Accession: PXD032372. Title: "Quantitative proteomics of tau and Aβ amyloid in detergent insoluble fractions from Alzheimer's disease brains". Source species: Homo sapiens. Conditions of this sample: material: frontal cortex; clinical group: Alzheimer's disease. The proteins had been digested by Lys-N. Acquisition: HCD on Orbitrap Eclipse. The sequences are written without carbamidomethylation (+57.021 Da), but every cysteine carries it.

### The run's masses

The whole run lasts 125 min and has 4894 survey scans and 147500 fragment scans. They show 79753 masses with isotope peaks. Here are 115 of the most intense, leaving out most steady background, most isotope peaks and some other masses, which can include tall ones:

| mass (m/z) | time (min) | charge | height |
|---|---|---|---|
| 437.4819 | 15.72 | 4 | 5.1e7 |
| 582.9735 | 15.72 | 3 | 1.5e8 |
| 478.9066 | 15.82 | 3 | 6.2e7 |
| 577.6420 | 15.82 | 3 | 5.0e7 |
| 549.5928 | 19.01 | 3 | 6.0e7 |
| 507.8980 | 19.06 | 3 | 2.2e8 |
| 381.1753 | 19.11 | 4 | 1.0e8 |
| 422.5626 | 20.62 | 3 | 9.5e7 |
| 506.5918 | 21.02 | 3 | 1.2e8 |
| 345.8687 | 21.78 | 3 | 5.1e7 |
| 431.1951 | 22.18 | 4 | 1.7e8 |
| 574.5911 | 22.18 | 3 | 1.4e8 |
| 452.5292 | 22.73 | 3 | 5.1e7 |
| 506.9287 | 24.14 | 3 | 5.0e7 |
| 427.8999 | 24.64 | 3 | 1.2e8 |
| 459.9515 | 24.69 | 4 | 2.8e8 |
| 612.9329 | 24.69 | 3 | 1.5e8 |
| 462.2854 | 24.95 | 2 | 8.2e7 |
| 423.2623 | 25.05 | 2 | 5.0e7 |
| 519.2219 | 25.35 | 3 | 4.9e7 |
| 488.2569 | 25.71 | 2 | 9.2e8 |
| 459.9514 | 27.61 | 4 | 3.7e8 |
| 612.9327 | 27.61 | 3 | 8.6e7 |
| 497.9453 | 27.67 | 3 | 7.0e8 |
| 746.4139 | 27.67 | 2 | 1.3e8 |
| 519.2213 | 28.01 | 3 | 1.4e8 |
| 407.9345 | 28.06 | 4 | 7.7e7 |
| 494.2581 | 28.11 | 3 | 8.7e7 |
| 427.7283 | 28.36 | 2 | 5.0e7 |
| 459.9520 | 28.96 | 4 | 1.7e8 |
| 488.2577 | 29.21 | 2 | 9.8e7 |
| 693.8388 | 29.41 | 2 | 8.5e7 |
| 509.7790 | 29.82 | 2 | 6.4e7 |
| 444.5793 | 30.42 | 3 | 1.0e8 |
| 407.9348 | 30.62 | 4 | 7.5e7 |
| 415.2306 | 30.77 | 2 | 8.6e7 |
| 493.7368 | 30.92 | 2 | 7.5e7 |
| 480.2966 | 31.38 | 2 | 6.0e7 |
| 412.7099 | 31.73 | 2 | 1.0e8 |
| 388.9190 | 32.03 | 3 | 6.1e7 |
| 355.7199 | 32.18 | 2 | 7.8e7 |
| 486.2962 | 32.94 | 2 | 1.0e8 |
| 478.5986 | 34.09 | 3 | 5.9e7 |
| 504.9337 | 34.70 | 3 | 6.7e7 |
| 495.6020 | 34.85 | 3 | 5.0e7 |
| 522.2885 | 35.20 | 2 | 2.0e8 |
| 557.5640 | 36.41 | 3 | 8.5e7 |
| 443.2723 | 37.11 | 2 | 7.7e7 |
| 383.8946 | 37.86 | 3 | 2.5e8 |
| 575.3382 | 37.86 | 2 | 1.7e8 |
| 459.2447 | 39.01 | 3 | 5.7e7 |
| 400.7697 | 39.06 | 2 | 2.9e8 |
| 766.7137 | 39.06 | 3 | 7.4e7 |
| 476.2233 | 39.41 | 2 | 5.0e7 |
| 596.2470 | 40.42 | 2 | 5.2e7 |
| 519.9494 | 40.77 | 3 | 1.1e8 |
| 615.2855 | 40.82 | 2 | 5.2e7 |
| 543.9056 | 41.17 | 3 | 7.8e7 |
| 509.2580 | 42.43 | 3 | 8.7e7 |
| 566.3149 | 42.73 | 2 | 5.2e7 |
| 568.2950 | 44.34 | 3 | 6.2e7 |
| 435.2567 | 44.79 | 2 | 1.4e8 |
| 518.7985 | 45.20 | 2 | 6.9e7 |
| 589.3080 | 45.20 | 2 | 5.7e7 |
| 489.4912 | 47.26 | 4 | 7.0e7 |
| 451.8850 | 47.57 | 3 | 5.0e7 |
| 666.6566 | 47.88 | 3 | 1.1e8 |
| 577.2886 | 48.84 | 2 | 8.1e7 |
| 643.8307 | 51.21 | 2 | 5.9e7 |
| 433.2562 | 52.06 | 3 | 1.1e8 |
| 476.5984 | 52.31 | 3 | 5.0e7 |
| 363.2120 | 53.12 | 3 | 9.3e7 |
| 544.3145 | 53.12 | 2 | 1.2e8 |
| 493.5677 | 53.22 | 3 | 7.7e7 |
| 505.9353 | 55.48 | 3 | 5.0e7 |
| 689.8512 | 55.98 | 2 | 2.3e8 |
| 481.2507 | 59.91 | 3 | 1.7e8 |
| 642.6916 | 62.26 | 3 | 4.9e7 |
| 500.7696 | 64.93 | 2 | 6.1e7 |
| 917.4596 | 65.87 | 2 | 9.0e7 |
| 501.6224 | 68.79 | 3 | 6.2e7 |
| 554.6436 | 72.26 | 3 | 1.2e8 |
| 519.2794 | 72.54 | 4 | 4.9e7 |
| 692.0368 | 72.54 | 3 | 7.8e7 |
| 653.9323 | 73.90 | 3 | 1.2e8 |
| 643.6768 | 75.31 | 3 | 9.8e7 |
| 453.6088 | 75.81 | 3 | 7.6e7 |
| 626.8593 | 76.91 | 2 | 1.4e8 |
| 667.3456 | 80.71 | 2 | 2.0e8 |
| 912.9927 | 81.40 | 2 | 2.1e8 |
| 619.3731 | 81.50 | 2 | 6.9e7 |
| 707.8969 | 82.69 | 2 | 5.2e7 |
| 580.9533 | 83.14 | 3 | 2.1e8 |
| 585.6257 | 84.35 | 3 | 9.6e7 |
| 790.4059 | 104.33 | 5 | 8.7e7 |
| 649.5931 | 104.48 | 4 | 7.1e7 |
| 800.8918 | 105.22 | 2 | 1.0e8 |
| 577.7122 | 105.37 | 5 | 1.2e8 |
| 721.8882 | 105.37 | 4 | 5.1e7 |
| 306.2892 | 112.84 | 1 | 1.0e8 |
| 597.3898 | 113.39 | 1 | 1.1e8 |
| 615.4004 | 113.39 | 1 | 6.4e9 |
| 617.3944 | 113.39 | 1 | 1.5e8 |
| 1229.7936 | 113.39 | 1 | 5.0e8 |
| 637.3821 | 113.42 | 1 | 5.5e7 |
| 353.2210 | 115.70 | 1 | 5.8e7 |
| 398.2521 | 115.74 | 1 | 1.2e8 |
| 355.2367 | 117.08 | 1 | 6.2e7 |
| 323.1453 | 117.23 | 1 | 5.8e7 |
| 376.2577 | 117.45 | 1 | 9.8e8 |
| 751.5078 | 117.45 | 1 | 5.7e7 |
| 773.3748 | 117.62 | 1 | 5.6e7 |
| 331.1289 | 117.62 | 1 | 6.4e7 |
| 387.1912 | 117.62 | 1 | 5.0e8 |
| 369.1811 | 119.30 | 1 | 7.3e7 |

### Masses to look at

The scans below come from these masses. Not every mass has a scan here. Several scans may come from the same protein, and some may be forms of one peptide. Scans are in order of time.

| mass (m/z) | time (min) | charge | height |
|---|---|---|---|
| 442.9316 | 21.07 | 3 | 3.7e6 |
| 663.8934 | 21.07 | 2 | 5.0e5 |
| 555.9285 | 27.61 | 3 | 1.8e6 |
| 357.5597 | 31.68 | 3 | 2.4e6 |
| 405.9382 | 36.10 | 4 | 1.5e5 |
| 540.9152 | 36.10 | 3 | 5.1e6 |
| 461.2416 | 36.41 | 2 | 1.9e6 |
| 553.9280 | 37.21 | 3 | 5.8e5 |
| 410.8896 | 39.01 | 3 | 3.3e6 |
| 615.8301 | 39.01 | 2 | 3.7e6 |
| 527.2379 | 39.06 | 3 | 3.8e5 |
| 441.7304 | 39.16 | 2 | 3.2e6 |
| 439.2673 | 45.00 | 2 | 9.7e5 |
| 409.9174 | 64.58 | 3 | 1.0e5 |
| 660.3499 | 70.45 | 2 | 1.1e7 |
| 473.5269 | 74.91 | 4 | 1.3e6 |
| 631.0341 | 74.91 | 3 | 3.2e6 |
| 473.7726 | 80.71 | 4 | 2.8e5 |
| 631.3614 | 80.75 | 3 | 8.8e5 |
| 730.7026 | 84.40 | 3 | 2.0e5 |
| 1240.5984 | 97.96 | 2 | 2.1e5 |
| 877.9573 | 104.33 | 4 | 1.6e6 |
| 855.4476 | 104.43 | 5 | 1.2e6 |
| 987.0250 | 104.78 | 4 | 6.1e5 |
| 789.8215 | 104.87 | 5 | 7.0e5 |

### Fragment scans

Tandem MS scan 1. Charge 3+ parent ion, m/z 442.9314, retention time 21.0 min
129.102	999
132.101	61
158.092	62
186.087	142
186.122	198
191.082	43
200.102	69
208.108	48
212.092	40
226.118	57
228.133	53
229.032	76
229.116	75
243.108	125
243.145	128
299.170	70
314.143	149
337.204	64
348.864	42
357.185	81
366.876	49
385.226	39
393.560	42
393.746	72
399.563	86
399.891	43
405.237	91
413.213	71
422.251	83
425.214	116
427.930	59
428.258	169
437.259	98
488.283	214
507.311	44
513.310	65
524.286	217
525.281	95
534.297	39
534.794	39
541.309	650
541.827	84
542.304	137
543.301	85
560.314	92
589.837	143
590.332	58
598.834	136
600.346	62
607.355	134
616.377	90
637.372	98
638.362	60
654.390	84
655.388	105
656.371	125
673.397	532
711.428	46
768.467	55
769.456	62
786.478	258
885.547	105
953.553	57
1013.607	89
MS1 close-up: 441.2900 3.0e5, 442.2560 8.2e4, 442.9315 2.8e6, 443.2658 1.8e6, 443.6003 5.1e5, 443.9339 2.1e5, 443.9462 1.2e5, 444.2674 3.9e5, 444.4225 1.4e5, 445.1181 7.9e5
Proposed sequence: KNAGAVIGKGGKNI, 0.99
Source protein: Heterogeneous nuclear ribonucleoprotein K (HNRNPK, P61978)
Ions assigned: 132.101 [y1]; 158.092 [int(NA-CO)]; 186.087 [int(NA)]; 186.122 [int(GK)]; 200.102 [int(AGA)]; 226.118 [b2-NH3]; 228.133 [y2-H2O]; 229.116 [y2-NH3]; 243.108 [int(NAG)]; 243.145 [b2]; 299.170 [int(AGAV)]; 314.143 [int(NAGA)]; 337.204 [y7^2]; 357.185 [int(GGKN)]; 385.226 [y8-NH3^2]; 393.746 [y8^2]; 425.214 [b5-NH3]; 437.259 [precursor-NH3^3]; 488.283 [y5]; 507.311 [y11^2]; 524.286 [b6-NH3]; 541.309 [b6]; 589.837 [b13-NH3^2]; 616.377 [y6]; 637.372 [b7-NH3]; 654.390 [b7]; 656.371 [y7-NH3]; 673.397 [y7]; 769.456 [y8-NH3]; 786.478 [y8]; 885.547 [y9]; 953.553 [b11]; 1013.607 [y11]

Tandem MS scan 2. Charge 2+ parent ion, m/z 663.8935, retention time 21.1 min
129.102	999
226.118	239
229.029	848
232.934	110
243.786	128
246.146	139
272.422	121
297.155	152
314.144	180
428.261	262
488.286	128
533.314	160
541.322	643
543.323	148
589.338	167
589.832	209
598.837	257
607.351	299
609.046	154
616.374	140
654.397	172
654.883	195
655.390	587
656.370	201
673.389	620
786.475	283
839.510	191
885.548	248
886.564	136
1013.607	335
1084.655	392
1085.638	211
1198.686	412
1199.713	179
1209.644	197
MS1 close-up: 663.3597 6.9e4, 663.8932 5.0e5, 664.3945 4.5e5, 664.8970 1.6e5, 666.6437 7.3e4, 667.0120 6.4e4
The same neutral mass as scan 1, at another charge and at about the same time. Shared peaks include that scan's b7, y5, y6, y7, y8, y9 and y11.
Proposed sequence: KNAGAVIGKGGKNI, 0.99
Source protein: Heterogeneous nuclear ribonucleoprotein K (HNRNPK, P61978)
Ions assigned: 226.118 [b2-NH3]; 246.146 [y2]; 297.155 [b3-NH3]; 314.144 [int(NAGA)]; 488.286 [y5]; 541.322 [b12^2]; 589.338 [b13-H2O^2]; 589.832 [b13-NH3^2]; 616.374 [y6]; 654.397 [b7]; 654.883 [precursor-H2O^2]; 655.390 [precursor-NH3^2]; 656.370 [y7-NH3]; 673.389 [y7]; 786.475 [y8]; 839.510 [b9]; 885.548 [y9]; 1013.607 [y11]; 1084.655 [y12]; 1198.686 [y13]

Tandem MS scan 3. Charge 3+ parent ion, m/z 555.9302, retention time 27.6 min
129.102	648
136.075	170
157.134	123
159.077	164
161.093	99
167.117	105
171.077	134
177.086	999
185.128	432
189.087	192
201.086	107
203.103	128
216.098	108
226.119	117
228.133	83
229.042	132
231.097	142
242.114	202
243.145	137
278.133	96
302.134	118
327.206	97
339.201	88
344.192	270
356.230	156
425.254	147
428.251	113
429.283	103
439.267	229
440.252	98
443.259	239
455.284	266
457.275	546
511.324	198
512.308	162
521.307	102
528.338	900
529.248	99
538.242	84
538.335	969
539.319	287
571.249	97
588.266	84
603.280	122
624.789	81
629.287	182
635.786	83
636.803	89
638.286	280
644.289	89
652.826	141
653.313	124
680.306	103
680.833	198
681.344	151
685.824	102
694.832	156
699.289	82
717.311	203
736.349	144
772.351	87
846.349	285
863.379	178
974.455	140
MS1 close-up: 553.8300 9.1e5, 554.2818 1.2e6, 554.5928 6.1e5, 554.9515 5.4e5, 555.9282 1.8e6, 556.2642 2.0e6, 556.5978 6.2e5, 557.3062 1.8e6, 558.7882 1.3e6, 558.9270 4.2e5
Proposed sequence: KDSQEEEKTEALTSA, 0.99
Source protein: Gelsolin (GSN, P06396)
Ions assigned: 159.077 [y2-H2O]; 177.086 [y2]; 226.119 [b2-H2O]; 278.133 [y3]; 302.134 [int(TEA)]; 529.248 [b9-H2O^2]; 538.242 [b9^2]; 588.266 [b5]; 629.287 [b11-H2O^2]; 638.286 [b11^2]; 685.824 [b12-H2O^2]; 694.832 [b12^2]; 699.289 [b6-H2O]; 717.311 [b6]; 736.349 [b13-H2O^2]; 846.349 [b7]; 974.455 [b8]

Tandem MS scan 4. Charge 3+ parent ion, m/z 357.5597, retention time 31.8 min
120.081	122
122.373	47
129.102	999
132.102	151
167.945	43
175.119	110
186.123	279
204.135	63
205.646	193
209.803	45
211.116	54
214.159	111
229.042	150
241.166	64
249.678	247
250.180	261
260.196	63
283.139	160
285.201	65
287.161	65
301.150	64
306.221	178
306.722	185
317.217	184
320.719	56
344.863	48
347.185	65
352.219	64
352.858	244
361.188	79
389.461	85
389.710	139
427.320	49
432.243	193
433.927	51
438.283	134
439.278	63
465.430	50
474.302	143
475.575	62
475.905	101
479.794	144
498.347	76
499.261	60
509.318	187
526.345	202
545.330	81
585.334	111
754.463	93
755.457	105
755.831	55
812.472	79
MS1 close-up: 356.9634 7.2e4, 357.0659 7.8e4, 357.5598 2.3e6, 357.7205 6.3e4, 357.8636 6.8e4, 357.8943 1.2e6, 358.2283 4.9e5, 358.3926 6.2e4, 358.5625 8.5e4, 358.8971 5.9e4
Proposed sequence: KRGLALDGKL, 0.99
Source protein: Beta-arrestin-1 (ARRB1, P49407) (or a close relative)
Ions assigned: 132.102 [y1]; 260.196 [y2]; 285.201 [b2]; 301.150 [int(DGK)]; 317.217 [y3]; 432.243 [y4]; 438.283 [b4-NH3]; 498.347 [a5]; 509.318 [b5-NH3]; 526.345 [b5]; 545.330 [y5]; 754.463 [b7]

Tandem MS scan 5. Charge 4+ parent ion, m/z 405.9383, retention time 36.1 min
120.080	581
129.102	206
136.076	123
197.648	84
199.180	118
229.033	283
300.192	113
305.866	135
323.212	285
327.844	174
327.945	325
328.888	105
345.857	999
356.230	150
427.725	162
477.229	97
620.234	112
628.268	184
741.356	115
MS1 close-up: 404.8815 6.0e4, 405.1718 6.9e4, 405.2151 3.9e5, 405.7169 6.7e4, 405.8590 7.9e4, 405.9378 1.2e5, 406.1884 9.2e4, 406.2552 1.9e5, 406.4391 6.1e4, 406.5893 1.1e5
Proposed sequence: KSEDCFILDHGKDG, 0.90
Source protein: Gelsolin (GSN, P06396)
Ions assigned: 120.080 [imm. F]; 427.725 [y8^2]; 620.234 [b5]; 628.268 [y6]; 741.356 [y7]

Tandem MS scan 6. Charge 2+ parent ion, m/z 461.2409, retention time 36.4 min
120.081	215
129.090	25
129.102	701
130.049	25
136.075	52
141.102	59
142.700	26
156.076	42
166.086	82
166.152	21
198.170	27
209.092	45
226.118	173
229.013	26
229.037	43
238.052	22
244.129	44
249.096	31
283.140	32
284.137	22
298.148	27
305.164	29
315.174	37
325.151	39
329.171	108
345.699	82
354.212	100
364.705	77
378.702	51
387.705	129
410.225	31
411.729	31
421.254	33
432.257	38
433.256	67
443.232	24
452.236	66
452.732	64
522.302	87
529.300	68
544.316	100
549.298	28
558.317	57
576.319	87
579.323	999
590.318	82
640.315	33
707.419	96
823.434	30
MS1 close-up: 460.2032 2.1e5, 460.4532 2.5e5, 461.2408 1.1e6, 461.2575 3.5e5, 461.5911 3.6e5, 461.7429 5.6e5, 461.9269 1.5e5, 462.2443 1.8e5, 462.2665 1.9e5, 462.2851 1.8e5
Proposed sequence: [Acetyl]-GDKGTRVF, 0.99
Source protein: Beta-arrestin-1 (ARRB1, P49407)
Ions assigned: 120.081 [imm. F]; 166.086 [y1]; 244.129 [int(DK)]; 315.174 [int(GTR)]; 325.151 [b3-H2O]; 329.171 [b6^2]; 345.699 [y6-NH3^2]; 354.212 [y6^2]; 378.702 [b7^2]; 411.729 [y7^2]; 421.254 [y3]; 452.236 [precursor-H2O^2]; 452.732 [precursor-NH3^2]; 522.302 [y4]; 579.323 [y5]; 707.419 [y6]

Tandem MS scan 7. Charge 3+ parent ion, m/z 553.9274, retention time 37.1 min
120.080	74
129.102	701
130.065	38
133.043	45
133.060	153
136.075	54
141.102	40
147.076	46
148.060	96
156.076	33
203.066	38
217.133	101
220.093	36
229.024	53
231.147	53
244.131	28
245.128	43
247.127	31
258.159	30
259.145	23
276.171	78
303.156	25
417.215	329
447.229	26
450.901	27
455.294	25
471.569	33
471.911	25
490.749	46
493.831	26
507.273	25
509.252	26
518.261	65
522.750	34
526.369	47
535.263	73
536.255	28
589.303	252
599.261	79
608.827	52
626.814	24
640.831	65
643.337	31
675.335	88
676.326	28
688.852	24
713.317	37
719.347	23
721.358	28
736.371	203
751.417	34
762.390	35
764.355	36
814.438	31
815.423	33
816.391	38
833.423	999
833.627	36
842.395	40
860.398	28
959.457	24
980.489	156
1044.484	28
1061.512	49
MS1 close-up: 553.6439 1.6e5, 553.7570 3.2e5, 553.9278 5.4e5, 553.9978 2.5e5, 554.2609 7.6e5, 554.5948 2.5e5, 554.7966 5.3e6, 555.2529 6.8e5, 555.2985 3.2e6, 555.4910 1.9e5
Proposed sequence: KM[Oxidation]DAHPPRLFACSN, 0.90
Source protein: Gelsolin (GSN, P06396)
Ions assigned: 120.080 [imm. F]; 133.043 [imm. C(cam)]; 133.060 [y1]; 203.066 [y2-NH3]; 220.093 [y2]; 522.750 [y9-NH3^2]; 535.263 [b5-CH4SO]; 599.261 [b5]; 640.831 [b11^2]; 764.355 [b13^2]; 1044.484 [y9-NH3]; 1061.512 [y9]
Likely interfering peptide: KFPFAANSRA [z=2] - 276.171 [b2]; 447.229 [y4]; 589.303 [y6]; 736.371 [y7]; 833.423 [y8]; 980.489 [y9]

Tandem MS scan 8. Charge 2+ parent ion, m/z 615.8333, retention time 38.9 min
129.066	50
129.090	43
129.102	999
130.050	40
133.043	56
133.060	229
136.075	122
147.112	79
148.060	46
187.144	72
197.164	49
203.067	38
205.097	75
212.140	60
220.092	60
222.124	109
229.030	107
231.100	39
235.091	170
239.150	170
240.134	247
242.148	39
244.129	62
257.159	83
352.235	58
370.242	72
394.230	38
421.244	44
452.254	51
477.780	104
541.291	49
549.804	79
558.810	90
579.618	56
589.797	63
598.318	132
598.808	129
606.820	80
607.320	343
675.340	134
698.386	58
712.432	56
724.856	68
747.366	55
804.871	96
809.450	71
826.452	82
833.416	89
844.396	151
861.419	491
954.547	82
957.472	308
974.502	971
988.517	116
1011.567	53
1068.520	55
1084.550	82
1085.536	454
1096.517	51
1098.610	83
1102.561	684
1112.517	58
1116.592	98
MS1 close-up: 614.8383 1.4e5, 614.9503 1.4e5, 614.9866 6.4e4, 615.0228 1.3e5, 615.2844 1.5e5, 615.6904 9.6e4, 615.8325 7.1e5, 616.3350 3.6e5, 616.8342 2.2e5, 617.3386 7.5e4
Proposed sequence: KQIWRIEGSN, 0.99
Source protein: Gelsolin (GSN, P06396)
Ions assigned: 133.060 [y1]; 203.067 [y2-NH3]; 220.092 [y2]; 239.150 [b2-H2O]; 240.134 [b2-NH3]; 242.148 [int(QI)]; 257.159 [b2]; 352.235 [b3-H2O]; 370.242 [b3]; 477.780 [b7^2]; 541.291 [b9-NH3^2]; 549.804 [b9^2]; 606.820 [precursor-H2O^2]; 607.320 [precursor-NH3^2]; 675.340 [y6]; 712.432 [b5]; 844.396 [y7-NH3]; 861.419 [y7]; 954.547 [b7]; 957.472 [y8-NH3]; 974.502 [y8]; 1011.567 [b8]; 1084.550 [y9-H2O]; 1085.536 [y9-NH3]; 1098.610 [b9]; 1102.561 [y9]

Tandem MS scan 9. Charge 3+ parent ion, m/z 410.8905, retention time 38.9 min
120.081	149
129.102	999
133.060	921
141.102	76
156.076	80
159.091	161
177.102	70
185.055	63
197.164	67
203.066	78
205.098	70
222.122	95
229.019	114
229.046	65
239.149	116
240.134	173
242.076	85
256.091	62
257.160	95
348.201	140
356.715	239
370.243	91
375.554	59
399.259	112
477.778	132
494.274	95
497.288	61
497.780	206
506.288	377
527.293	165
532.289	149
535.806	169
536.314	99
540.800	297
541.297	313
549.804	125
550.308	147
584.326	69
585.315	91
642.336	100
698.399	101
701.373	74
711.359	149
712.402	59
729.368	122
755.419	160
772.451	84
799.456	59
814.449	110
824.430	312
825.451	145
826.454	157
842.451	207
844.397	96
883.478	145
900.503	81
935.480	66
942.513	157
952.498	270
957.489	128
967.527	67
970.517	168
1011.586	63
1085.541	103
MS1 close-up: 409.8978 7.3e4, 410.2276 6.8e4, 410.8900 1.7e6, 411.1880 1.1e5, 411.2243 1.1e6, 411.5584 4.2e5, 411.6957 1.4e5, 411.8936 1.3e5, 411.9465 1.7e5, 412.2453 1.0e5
Same neutral mass as scan 8, at another charge and at about the same time. Recurring here: scan 8's b2, b3, b7^2, b9^2 and y1.
Proposed sequence: KQIWRIEGSN, 0.99
Source protein: Gelsolin (GSN, P06396)
Ions assigned: 133.060 [y1]; 159.091 [imm. W]; 203.066 [y2-NH3]; 239.149 [b2-H2O]; 240.134 [b2-NH3]; 257.160 [b2]; 348.201 [b5-NH3^2]; 356.715 [b5^2]; 370.243 [b3]; 477.778 [b7^2]; 497.288 [b8-H2O^2]; 497.780 [b8-NH3^2]; 506.288 [b8^2]; 540.800 [b9-H2O^2]; 541.297 [b9-H2O^2+i]; 549.804 [b9^2]; 550.308 [b9^2+i]; 584.326 [int(QIWR)]; 585.315 [int(WRIE)]; 844.397 [y7-NH3]; 1085.541 [y9-NH3]

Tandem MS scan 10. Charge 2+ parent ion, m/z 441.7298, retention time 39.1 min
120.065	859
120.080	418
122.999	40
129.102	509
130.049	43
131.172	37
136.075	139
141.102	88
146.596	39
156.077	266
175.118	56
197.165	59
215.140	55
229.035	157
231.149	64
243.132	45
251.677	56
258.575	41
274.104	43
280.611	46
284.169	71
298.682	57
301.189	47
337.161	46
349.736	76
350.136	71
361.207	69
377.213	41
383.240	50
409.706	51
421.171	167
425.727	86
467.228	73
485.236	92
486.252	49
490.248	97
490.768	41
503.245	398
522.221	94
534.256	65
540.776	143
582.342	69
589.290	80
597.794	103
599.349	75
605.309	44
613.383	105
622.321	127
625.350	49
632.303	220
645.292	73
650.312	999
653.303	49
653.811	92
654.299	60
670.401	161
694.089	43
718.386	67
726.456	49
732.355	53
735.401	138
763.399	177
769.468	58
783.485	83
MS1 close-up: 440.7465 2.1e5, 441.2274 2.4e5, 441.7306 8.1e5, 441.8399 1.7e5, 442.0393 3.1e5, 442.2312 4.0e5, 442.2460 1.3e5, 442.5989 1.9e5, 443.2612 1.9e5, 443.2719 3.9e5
Proposed sequence: KTASDFIT, 0.99
Source protein: Gelsolin (GSN, P06396)
Ions assigned: 120.065 [y1]; 120.080 [imm. F]; 215.140 [y2-H2O]; 274.104 [int(ASD)]; 301.189 [b3]; 350.136 [int(SDF)]; 421.171 [int(ASDF)]; 485.236 [b5-H2O]; 503.245 [b5]; 622.321 [a6]; 632.303 [b6-H2O]; 650.312 [b6]; 735.401 [a7]; 763.399 [b7]

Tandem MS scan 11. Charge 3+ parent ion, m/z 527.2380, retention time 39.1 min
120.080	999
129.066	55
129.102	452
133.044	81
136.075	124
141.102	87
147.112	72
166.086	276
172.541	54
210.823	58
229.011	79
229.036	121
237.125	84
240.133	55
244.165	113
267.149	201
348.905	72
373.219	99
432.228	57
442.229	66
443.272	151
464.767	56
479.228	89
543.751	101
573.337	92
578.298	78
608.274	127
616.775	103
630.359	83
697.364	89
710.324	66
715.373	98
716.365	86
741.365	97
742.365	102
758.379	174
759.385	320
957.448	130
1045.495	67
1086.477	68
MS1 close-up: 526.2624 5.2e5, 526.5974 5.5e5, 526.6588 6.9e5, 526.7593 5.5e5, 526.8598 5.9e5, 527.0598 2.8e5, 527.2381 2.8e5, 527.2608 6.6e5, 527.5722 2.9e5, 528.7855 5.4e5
Proposed sequence: KRPAEDMEEEQAF, 0.99
Source protein: Heterogeneous nuclear ribonucleoprotein K (HNRNPK, P61978)
Ions assigned: 120.080 [imm. F]; 166.086 [y1]; 237.125 [y2]; 479.228 [b8^2]; 543.751 [b9^2]; 608.274 [b10^2]; 697.364 [b6]; 957.448 [b8]; 1086.477 [b9]

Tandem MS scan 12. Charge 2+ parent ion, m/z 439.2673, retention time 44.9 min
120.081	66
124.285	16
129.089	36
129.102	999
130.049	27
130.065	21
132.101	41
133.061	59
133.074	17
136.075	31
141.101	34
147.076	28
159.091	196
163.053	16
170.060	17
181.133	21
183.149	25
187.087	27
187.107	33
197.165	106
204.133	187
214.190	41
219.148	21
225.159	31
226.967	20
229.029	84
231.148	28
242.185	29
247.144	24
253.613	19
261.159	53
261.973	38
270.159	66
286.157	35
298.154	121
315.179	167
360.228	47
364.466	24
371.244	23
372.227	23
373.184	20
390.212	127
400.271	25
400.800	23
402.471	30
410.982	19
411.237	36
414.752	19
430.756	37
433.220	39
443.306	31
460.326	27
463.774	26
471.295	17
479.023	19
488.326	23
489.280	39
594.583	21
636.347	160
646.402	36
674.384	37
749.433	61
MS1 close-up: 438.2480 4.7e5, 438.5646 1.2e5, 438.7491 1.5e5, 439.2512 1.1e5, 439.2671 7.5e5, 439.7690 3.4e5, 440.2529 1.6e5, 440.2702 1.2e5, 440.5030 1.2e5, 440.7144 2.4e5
Proposed sequence: KIFVWKG, 0.99
Source protein: Gelsolin (GSN, P06396)
Ions assigned: 120.081 [imm. F]; 159.091 [imm. W]; 187.107 [y2-NH3]; 204.133 [y2]; 214.190 [a2]; 225.159 [b2-NH3]; 242.185 [b2]; 360.228 [int(IFV)]; 371.244 [b3-H2O]; 372.227 [b3-NH3]; 373.184 [y3-NH3]; 390.212 [y3]; 430.756 [precursor-NH3^2]; 433.220 [int(FVW)]; 460.326 [a4]; 471.295 [b4-NH3]; 488.326 [b4]; 489.280 [y4]; 636.347 [y5]; 749.433 [y6]

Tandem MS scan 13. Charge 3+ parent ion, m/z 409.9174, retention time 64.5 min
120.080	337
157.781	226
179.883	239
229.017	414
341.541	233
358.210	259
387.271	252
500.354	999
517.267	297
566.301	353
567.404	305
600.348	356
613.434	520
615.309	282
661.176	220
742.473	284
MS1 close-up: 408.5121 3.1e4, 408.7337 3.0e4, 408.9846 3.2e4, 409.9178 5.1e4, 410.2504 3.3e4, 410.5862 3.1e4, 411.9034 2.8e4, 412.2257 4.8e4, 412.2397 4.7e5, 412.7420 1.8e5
Proposed sequence: KTGAQELLRVL, 0.99
Source protein: Gelsolin (GSN, P06396)
Ions assigned: 358.210 [b4]; 387.271 [y3]; 500.354 [y4]; 613.434 [y5]; 615.309 [b6]; 742.473 [y6]

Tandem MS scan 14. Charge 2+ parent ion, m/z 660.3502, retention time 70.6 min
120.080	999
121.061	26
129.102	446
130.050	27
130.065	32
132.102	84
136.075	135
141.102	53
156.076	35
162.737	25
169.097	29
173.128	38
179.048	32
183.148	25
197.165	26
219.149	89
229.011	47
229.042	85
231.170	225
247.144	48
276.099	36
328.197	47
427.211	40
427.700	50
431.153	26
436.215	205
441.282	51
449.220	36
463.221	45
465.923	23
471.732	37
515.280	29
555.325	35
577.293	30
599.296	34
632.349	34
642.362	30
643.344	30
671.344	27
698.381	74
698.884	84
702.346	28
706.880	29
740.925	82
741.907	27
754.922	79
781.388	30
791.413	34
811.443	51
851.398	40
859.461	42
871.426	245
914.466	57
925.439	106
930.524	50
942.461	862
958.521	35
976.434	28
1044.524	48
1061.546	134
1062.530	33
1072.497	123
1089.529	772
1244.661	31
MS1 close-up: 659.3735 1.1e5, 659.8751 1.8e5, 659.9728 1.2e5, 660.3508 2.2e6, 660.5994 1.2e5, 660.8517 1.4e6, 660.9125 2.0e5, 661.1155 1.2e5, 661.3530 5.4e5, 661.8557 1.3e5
Proposed sequence: KAGALNSNDAFVL, 0.99
Source protein: Gelsolin (GSN, P06396)
Ions assigned: 120.080 [imm. F]; 132.102 [y1]; 219.149 [int(FV-CO)]; 231.170 [y2]; 247.144 [int(FV)]; 328.197 [b4]; 427.211 [b9-H2O^2]; 427.700 [b9-NH3^2]; 431.153 [int(NSND)]; 436.215 [b9^2]; 441.282 [b5]; 463.221 [b10-NH3^2]; 471.732 [b10^2]; 555.325 [b6]; 642.362 [b7]; 871.426 [b9]; 914.466 [a10]; 925.439 [b10-NH3]; 942.461 [b10]; 1072.497 [b11-NH3]; 1089.529 [b11]

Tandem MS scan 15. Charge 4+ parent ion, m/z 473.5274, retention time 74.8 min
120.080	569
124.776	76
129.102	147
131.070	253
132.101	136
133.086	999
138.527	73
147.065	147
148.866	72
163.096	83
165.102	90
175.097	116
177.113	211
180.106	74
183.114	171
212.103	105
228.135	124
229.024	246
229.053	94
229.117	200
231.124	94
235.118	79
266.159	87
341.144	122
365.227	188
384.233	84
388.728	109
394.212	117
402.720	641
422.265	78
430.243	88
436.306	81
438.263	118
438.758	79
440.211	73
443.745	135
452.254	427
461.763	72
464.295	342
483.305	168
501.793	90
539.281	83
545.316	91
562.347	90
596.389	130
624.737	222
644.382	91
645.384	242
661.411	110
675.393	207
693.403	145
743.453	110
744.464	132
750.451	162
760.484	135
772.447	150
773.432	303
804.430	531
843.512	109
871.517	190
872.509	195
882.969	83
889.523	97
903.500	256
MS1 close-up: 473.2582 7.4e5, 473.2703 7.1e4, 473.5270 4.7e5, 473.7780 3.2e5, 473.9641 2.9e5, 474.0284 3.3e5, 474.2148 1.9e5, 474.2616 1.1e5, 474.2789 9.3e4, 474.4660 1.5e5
Proposed sequence: KHVVPNEVVVQRLFQV, 0.99
Source protein: Gelsolin (GSN, P06396)
Ions assigned: 120.080 [imm. F]; 183.114 [b3^2]; 212.103 [int(PN)]; 228.135 [y2-H2O]; 229.117 [y2-NH3]; 266.159 [b2]; 341.144 [int(PNE)]; 365.227 [b3]; 384.233 [int(VQR)]; 394.212 [b7-NH3^2]; 402.720 [b7^2]; 440.211 [int(VPNE)]; 443.745 [b8-NH3^2]; 452.254 [b8^2]; 464.295 [b4]; 483.305 [int(VVQR)]; 501.793 [b9^2]; 539.281 [int(PNEVV)]; 545.316 [int(QRLF)]; 675.393 [b6]; 693.403 [b12^2]; 773.432 [y6-NH3]; 804.430 [b7]; 872.509 [y7-NH3]; 889.523 [y7]; 903.500 [b8]

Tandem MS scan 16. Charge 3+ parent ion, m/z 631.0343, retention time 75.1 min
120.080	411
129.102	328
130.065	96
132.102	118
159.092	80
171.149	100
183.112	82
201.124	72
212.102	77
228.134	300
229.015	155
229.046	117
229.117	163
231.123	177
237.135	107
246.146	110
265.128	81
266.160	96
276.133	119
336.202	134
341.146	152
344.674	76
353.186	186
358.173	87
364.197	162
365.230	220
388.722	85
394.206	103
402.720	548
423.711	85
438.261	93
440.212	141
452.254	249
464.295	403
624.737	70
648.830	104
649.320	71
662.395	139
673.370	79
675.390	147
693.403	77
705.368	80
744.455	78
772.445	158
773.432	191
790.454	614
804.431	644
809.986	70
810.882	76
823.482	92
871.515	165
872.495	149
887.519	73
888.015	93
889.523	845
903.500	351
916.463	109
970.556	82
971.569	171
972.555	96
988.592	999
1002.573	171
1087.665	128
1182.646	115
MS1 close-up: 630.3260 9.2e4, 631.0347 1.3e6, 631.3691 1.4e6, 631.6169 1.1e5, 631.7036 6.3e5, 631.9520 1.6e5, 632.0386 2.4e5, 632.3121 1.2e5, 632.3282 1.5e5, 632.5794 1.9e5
The same neutral mass as scan 15, at another charge and at about the same time. Recurring here: that scan's b4, b6, b7, b7^2, b8, b8^2, b12^2 and y7.
Proposed sequence: KHVVPNEVVVQRLFQV, 0.99
Source protein: Gelsolin (GSN, P06396)
Ions assigned: 120.080 [imm. F]; 212.102 [int(PN)]; 228.134 [y2-H2O]; 229.117 [y2-NH3]; 237.135 [int(HV)]; 246.146 [y2]; 266.160 [b2]; 276.133 [int(FQ)]; 336.202 [int(HVV)]; 341.146 [int(PNE)]; 365.230 [b3]; 394.206 [b7-NH3^2]; 402.720 [b7^2]; 440.212 [int(VPNE)]; 452.254 [b8^2]; 464.295 [b4]; 662.395 [y5]; 675.390 [b6]; 693.403 [b12^2]; 773.432 [y6-NH3]; 790.454 [y6]; 804.431 [b7]; 823.482 [b14^2]; 872.495 [y7-NH3]; 887.519 [b15^2]; 888.015 [b15^2+i]; 889.523 [y7]; 903.500 [b8]; 971.569 [y8-NH3]; 988.592 [y8]; 1002.573 [b9]; 1087.665 [y9]

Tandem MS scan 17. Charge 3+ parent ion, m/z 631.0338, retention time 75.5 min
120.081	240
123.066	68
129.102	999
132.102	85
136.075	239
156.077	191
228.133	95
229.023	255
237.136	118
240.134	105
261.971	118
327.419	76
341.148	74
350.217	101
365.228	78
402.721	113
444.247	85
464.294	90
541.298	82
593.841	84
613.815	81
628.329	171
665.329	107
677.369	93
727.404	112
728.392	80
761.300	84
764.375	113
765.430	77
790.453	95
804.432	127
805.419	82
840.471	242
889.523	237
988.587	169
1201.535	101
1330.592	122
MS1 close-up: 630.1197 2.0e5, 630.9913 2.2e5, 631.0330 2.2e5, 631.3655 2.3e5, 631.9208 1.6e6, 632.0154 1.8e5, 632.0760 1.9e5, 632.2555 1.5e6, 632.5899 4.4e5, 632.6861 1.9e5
The same neutral mass as scan 15, at another charge. The peaks in common include scan 15's b3, b4, b7, b7^2 and y7.
Proposed sequence: KHVVPNEVVVQRLFQV, 0.90
Source protein: Gelsolin (GSN, P06396)
Ions assigned: 120.081 [imm. F]; 228.133 [y2-H2O]; 365.228 [b3]; 402.721 [b7^2]; 464.294 [b4]; 790.453 [y6]; 804.432 [b7]; 889.523 [y7]; 988.587 [y8]

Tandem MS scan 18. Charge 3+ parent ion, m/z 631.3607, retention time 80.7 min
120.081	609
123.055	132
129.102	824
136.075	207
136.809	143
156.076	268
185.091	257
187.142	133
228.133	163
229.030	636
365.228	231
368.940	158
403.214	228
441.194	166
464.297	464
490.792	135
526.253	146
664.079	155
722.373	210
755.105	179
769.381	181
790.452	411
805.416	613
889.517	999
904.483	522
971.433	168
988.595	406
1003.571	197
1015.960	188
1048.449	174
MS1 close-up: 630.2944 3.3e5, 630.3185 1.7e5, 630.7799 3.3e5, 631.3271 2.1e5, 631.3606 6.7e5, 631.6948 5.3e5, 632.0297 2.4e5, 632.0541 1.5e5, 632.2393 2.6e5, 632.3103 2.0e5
Against scan 16, this peptide measures about 0.98 Da heavier. Recurring here: scan 16's b3, b4, y6, y7 and y8. Moved by the same mass, divided by the ion's charge: scan 16's b7 to 805.416, b7^2 to 403.214, b8 to 904.483.
Proposed sequence: KHVVPN[Deamidated]EVVVQRLFQV, 0.85
Source protein: Gelsolin (GSN, P06396)
Ions assigned: 120.081 [imm. F]; 228.133 [y2-H2O]; 365.228 [b3]; 403.214 [b7^2]; 441.194 [int(VPN[Deamidated]E)]; 464.297 [b4]; 790.452 [y6]; 805.416 [b7]; 889.517 [y7]; 904.483 [b8]; 988.595 [y8]

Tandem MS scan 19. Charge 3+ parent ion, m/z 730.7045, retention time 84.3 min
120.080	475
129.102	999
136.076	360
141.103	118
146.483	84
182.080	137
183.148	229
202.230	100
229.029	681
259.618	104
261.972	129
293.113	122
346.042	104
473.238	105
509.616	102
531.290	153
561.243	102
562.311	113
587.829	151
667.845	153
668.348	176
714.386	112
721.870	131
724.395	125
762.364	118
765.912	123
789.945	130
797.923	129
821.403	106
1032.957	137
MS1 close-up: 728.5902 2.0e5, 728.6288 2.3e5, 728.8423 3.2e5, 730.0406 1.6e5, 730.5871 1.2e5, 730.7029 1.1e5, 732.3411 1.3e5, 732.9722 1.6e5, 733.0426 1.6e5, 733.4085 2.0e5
Proposed sequence: KISVRQYADICLFNTAQY, 0.90
Source protein: Beta-arrestin-1 (ARRB1, P49407)
Ions assigned: 120.080 [imm. F]; 136.076 [imm. Y]; 182.080 [y1]; 293.113 [y2-NH3]; 531.290 [b9^2]; 587.829 [b10^2]; 667.845 [b11^2]; 668.348 [b11^2+i]; 724.395 [b12^2]; 797.923 [b13^2]

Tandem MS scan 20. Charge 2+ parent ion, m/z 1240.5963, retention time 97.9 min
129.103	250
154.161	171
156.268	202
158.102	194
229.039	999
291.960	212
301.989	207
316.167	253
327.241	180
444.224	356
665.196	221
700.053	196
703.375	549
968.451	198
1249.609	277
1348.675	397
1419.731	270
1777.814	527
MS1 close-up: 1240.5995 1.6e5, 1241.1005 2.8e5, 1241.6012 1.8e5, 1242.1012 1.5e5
Proposed sequence: KVSN[Deamidated]GAGTM[Oxidation]SVSLVADENPFAQGAL, 0.50
Source protein: Gelsolin (GSN, P06396), if the peptide is right
Ions assigned: 316.167 [int(PFA)]; 444.224 [int(PFAQ)]; 703.375 [y7]; 1249.609 [b13]; 1348.675 [b14]; 1777.814 [b18]

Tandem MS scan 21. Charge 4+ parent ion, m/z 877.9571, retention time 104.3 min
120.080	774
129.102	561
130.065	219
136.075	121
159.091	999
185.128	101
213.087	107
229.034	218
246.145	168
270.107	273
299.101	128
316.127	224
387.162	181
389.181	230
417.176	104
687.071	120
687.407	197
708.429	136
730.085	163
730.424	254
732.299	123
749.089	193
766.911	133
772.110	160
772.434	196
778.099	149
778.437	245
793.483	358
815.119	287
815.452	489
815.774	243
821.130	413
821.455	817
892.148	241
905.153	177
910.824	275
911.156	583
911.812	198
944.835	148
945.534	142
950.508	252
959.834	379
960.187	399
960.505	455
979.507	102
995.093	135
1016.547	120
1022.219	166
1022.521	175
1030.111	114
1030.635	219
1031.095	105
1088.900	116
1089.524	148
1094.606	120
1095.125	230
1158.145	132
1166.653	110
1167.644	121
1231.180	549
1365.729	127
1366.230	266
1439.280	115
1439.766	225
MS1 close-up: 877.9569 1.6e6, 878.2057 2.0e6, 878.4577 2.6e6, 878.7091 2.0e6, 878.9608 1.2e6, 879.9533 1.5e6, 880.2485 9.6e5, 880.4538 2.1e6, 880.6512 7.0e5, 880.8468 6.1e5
Proposed sequence: KTGAQELLRVLRAQPVQVAEGSEPDGFWEALGG, 0.90
Source protein: Gelsolin (GSN, P06396)
Ions assigned: 120.080 [imm. F]; 159.091 [imm. W]; 246.145 [y3]; 270.107 [int(PDG)]; 417.176 [int(PDGF)]; 687.071 [b19^3]; 687.407 [b19^3+i]; 730.085 [b20^3]; 730.424 [b20^3+i]; 732.299 [int(PDGFWE)]; 749.089 [b21^3]; 778.099 [b22^3]; 778.437 [b22^3+i]; 821.130 [b23^3]; 910.824 [b26^3]; 911.156 [b26^3+i]; 959.834 [b27^3]; 1030.111 [b19^2]; 1158.145 [b22-NH3^2]; 1166.653 [b22^2]; 1231.180 [b23^2]; 1365.729 [b26^2]; 1366.230 [b26^2+i]; 1439.280 [b27^2]

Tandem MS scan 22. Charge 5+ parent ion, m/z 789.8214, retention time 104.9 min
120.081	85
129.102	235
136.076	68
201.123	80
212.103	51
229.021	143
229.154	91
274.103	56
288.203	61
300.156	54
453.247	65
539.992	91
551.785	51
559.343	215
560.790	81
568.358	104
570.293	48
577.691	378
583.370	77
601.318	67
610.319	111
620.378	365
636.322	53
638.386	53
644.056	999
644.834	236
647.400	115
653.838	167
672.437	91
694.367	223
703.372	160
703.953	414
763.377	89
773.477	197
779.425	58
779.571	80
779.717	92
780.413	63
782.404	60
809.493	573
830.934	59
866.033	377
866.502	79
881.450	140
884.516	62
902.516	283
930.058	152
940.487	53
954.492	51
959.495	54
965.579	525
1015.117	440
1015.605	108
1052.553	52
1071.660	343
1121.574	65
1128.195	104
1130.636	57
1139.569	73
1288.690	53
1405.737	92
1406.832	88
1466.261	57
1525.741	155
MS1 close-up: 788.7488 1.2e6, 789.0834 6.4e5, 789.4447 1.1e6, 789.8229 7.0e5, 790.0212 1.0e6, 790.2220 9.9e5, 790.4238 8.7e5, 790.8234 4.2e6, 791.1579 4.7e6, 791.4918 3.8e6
Proposed sequence: KALRTDYNASVSVPDSSGPERILSISADIETIGEILK, 0.90
Source protein: Heterogeneous nuclear ribonucleoprotein K (HNRNPK, P61978)
Ions assigned: 129.102 [y1-H2O]; 136.076 [imm. Y]; 274.103 [int(SAD)]; 300.156 [int(ADI)]; 551.785 [b10-H2O^2]; 559.343 [y5]; 560.790 [b10^2]; 601.318 [b11-H2O^2]; 610.319 [b11^2]; 644.834 [b12-H2O^2]; 653.838 [b12^2]; 672.437 [y6]; 694.367 [b13-H2O^2]; 703.372 [b13^2]; 773.477 [y7]; 884.516 [y8-H2O]; 902.516 [y8]; 1015.605 [y9]; 1130.636 [y10]; 1288.690 [y12]; 1405.737 [b13]

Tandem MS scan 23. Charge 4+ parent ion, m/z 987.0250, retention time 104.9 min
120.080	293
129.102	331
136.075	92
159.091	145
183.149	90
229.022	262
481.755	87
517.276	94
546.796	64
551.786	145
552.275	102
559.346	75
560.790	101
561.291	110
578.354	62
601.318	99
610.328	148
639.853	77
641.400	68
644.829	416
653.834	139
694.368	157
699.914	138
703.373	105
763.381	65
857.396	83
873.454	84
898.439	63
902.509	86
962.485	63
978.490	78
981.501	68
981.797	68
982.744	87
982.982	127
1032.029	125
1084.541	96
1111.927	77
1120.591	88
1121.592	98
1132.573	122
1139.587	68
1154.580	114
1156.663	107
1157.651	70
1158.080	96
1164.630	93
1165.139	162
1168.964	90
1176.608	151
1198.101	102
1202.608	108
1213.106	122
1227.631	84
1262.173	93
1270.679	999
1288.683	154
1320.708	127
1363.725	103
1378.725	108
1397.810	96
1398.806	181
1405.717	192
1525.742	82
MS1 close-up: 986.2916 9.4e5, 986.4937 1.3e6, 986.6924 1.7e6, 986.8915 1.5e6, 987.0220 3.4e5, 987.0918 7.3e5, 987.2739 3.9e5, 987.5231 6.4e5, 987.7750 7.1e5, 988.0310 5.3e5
The same neutral mass as scan 22, in a different charge state and at about the same time. Shared peaks include that scan's b10^2, b11^2, b12^2, b13, b13^2, y5, y8 and y12.
Proposed sequence: KALRTDYNASVSVPDSSGPERILSISADIETIGEILK, 0.90
Source protein: Heterogeneous nuclear ribonucleoprotein K (HNRNPK, P61978)
Ions assigned: 129.102 [y1-H2O]; 136.075 [imm. Y]; 481.755 [b8^2]; 517.276 [b9^2]; 551.786 [b10-H2O^2]; 552.275 [b10-NH3^2]; 559.346 [y5]; 560.790 [b10^2]; 561.291 [b10^2+i]; 601.318 [b11-H2O^2]; 610.328 [b11^2]; 644.829 [b12-H2O^2]; 653.834 [b12^2]; 694.368 [b13-H2O^2]; 703.373 [b13^2]; 902.509 [y8]; 1120.591 [b10]; 1121.592 [b10+i]; 1164.630 [y22^2]; 1165.139 [y22^2+i]; 1202.608 [b11-NH3]; 1262.173 [y24-NH3^2]; 1270.679 [y24^2]; 1288.683 [y12]; 1320.708 [b25-NH3^2]; 1363.725 [y26^2]; 1405.717 [b13]

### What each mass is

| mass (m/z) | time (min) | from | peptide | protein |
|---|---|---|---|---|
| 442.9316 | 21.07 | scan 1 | KNAGAVIGKGGKNI | HNRNPK |
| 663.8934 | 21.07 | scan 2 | KNAGAVIGKGGKNI | HNRNPK |
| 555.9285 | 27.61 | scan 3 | KDSQEEEKTEALTSA | GSN |
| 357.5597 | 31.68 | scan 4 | KRGLALDGKL | ARRB1 (or a close relative) |
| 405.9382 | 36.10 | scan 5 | KSEDCFILDHGKDG | GSN |
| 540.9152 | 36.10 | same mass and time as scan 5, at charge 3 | KSEDCFILDHGKDG | GSN |
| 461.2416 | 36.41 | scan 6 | [Acetyl]-GDKGTRVF | ARRB1 |
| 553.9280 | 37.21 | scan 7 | KM[Oxidation]DAHPPRLFACSN | GSN |
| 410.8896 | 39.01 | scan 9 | KQIWRIEGSN | GSN |
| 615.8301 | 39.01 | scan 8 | KQIWRIEGSN | GSN |
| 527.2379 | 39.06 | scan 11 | KRPAEDMEEEQAF | HNRNPK |
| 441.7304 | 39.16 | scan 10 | KTASDFIT | GSN |
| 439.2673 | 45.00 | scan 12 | KIFVWKG | GSN |
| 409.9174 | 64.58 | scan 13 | KTGAQELLRVL | GSN |
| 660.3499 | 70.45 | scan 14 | KAGALNSNDAFVL | GSN |
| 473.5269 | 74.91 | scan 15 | KHVVPNEVVVQRLFQV | GSN |
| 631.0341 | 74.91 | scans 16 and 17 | KHVVPNEVVVQRLFQV | GSN |
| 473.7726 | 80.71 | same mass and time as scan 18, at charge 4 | KHVVPN[Deamidated]EVVVQRLFQV | GSN |
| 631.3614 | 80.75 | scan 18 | KHVVPN[Deamidated]EVVVQRLFQV | GSN |
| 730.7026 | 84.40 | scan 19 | KISVRQYADICLFNTAQY | ARRB1 |
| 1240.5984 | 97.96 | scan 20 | KVSN[Deamidated]GAGTM[Oxidation]SVSLVADENPFAQGAL (only a guess) | GSN, if the peptide is right |
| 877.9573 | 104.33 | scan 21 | KTGAQELLRVLRAQPVQVAEGSEPDGFWEALGG | GSN |
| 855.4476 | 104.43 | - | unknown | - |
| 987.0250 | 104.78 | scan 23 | KALRTDYNASVSVPDSSGPERILSISADIETIGEILK | HNRNPK |
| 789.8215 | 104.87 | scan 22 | KALRTDYNASVSVPDSSGPERILSISADIETIGEILK | HNRNPK |

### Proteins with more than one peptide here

- Scans 1, 2, 11, 22 and 23: 3 peptides of Heterogeneous nuclear ribonucleoprotein K (HNRNPK, P61978). These scans cover residues 21-33 and 52-102 of its 463 residues.
- Scans 3, 5, 7, 8, 9, 10, 12, 13, 14, 15, 16, 17, 18 and 21: 10 peptides of Gelsolin (GSN, P06396). These scans cover residues 177-192, 327-347, 360-367, 447-456, 584-596, 615-647, 661-674 and 713-727 of its 782 residues. Scan 20 may belong here too.
- Scans 4, 6 and 19: 3 peptides of Beta-arrestin-1 (ARRB1, P49407). These scans cover residues 2-9, 232-249 and 284-293 of its 418 residues. 1 of the peptides could also come from a close relative.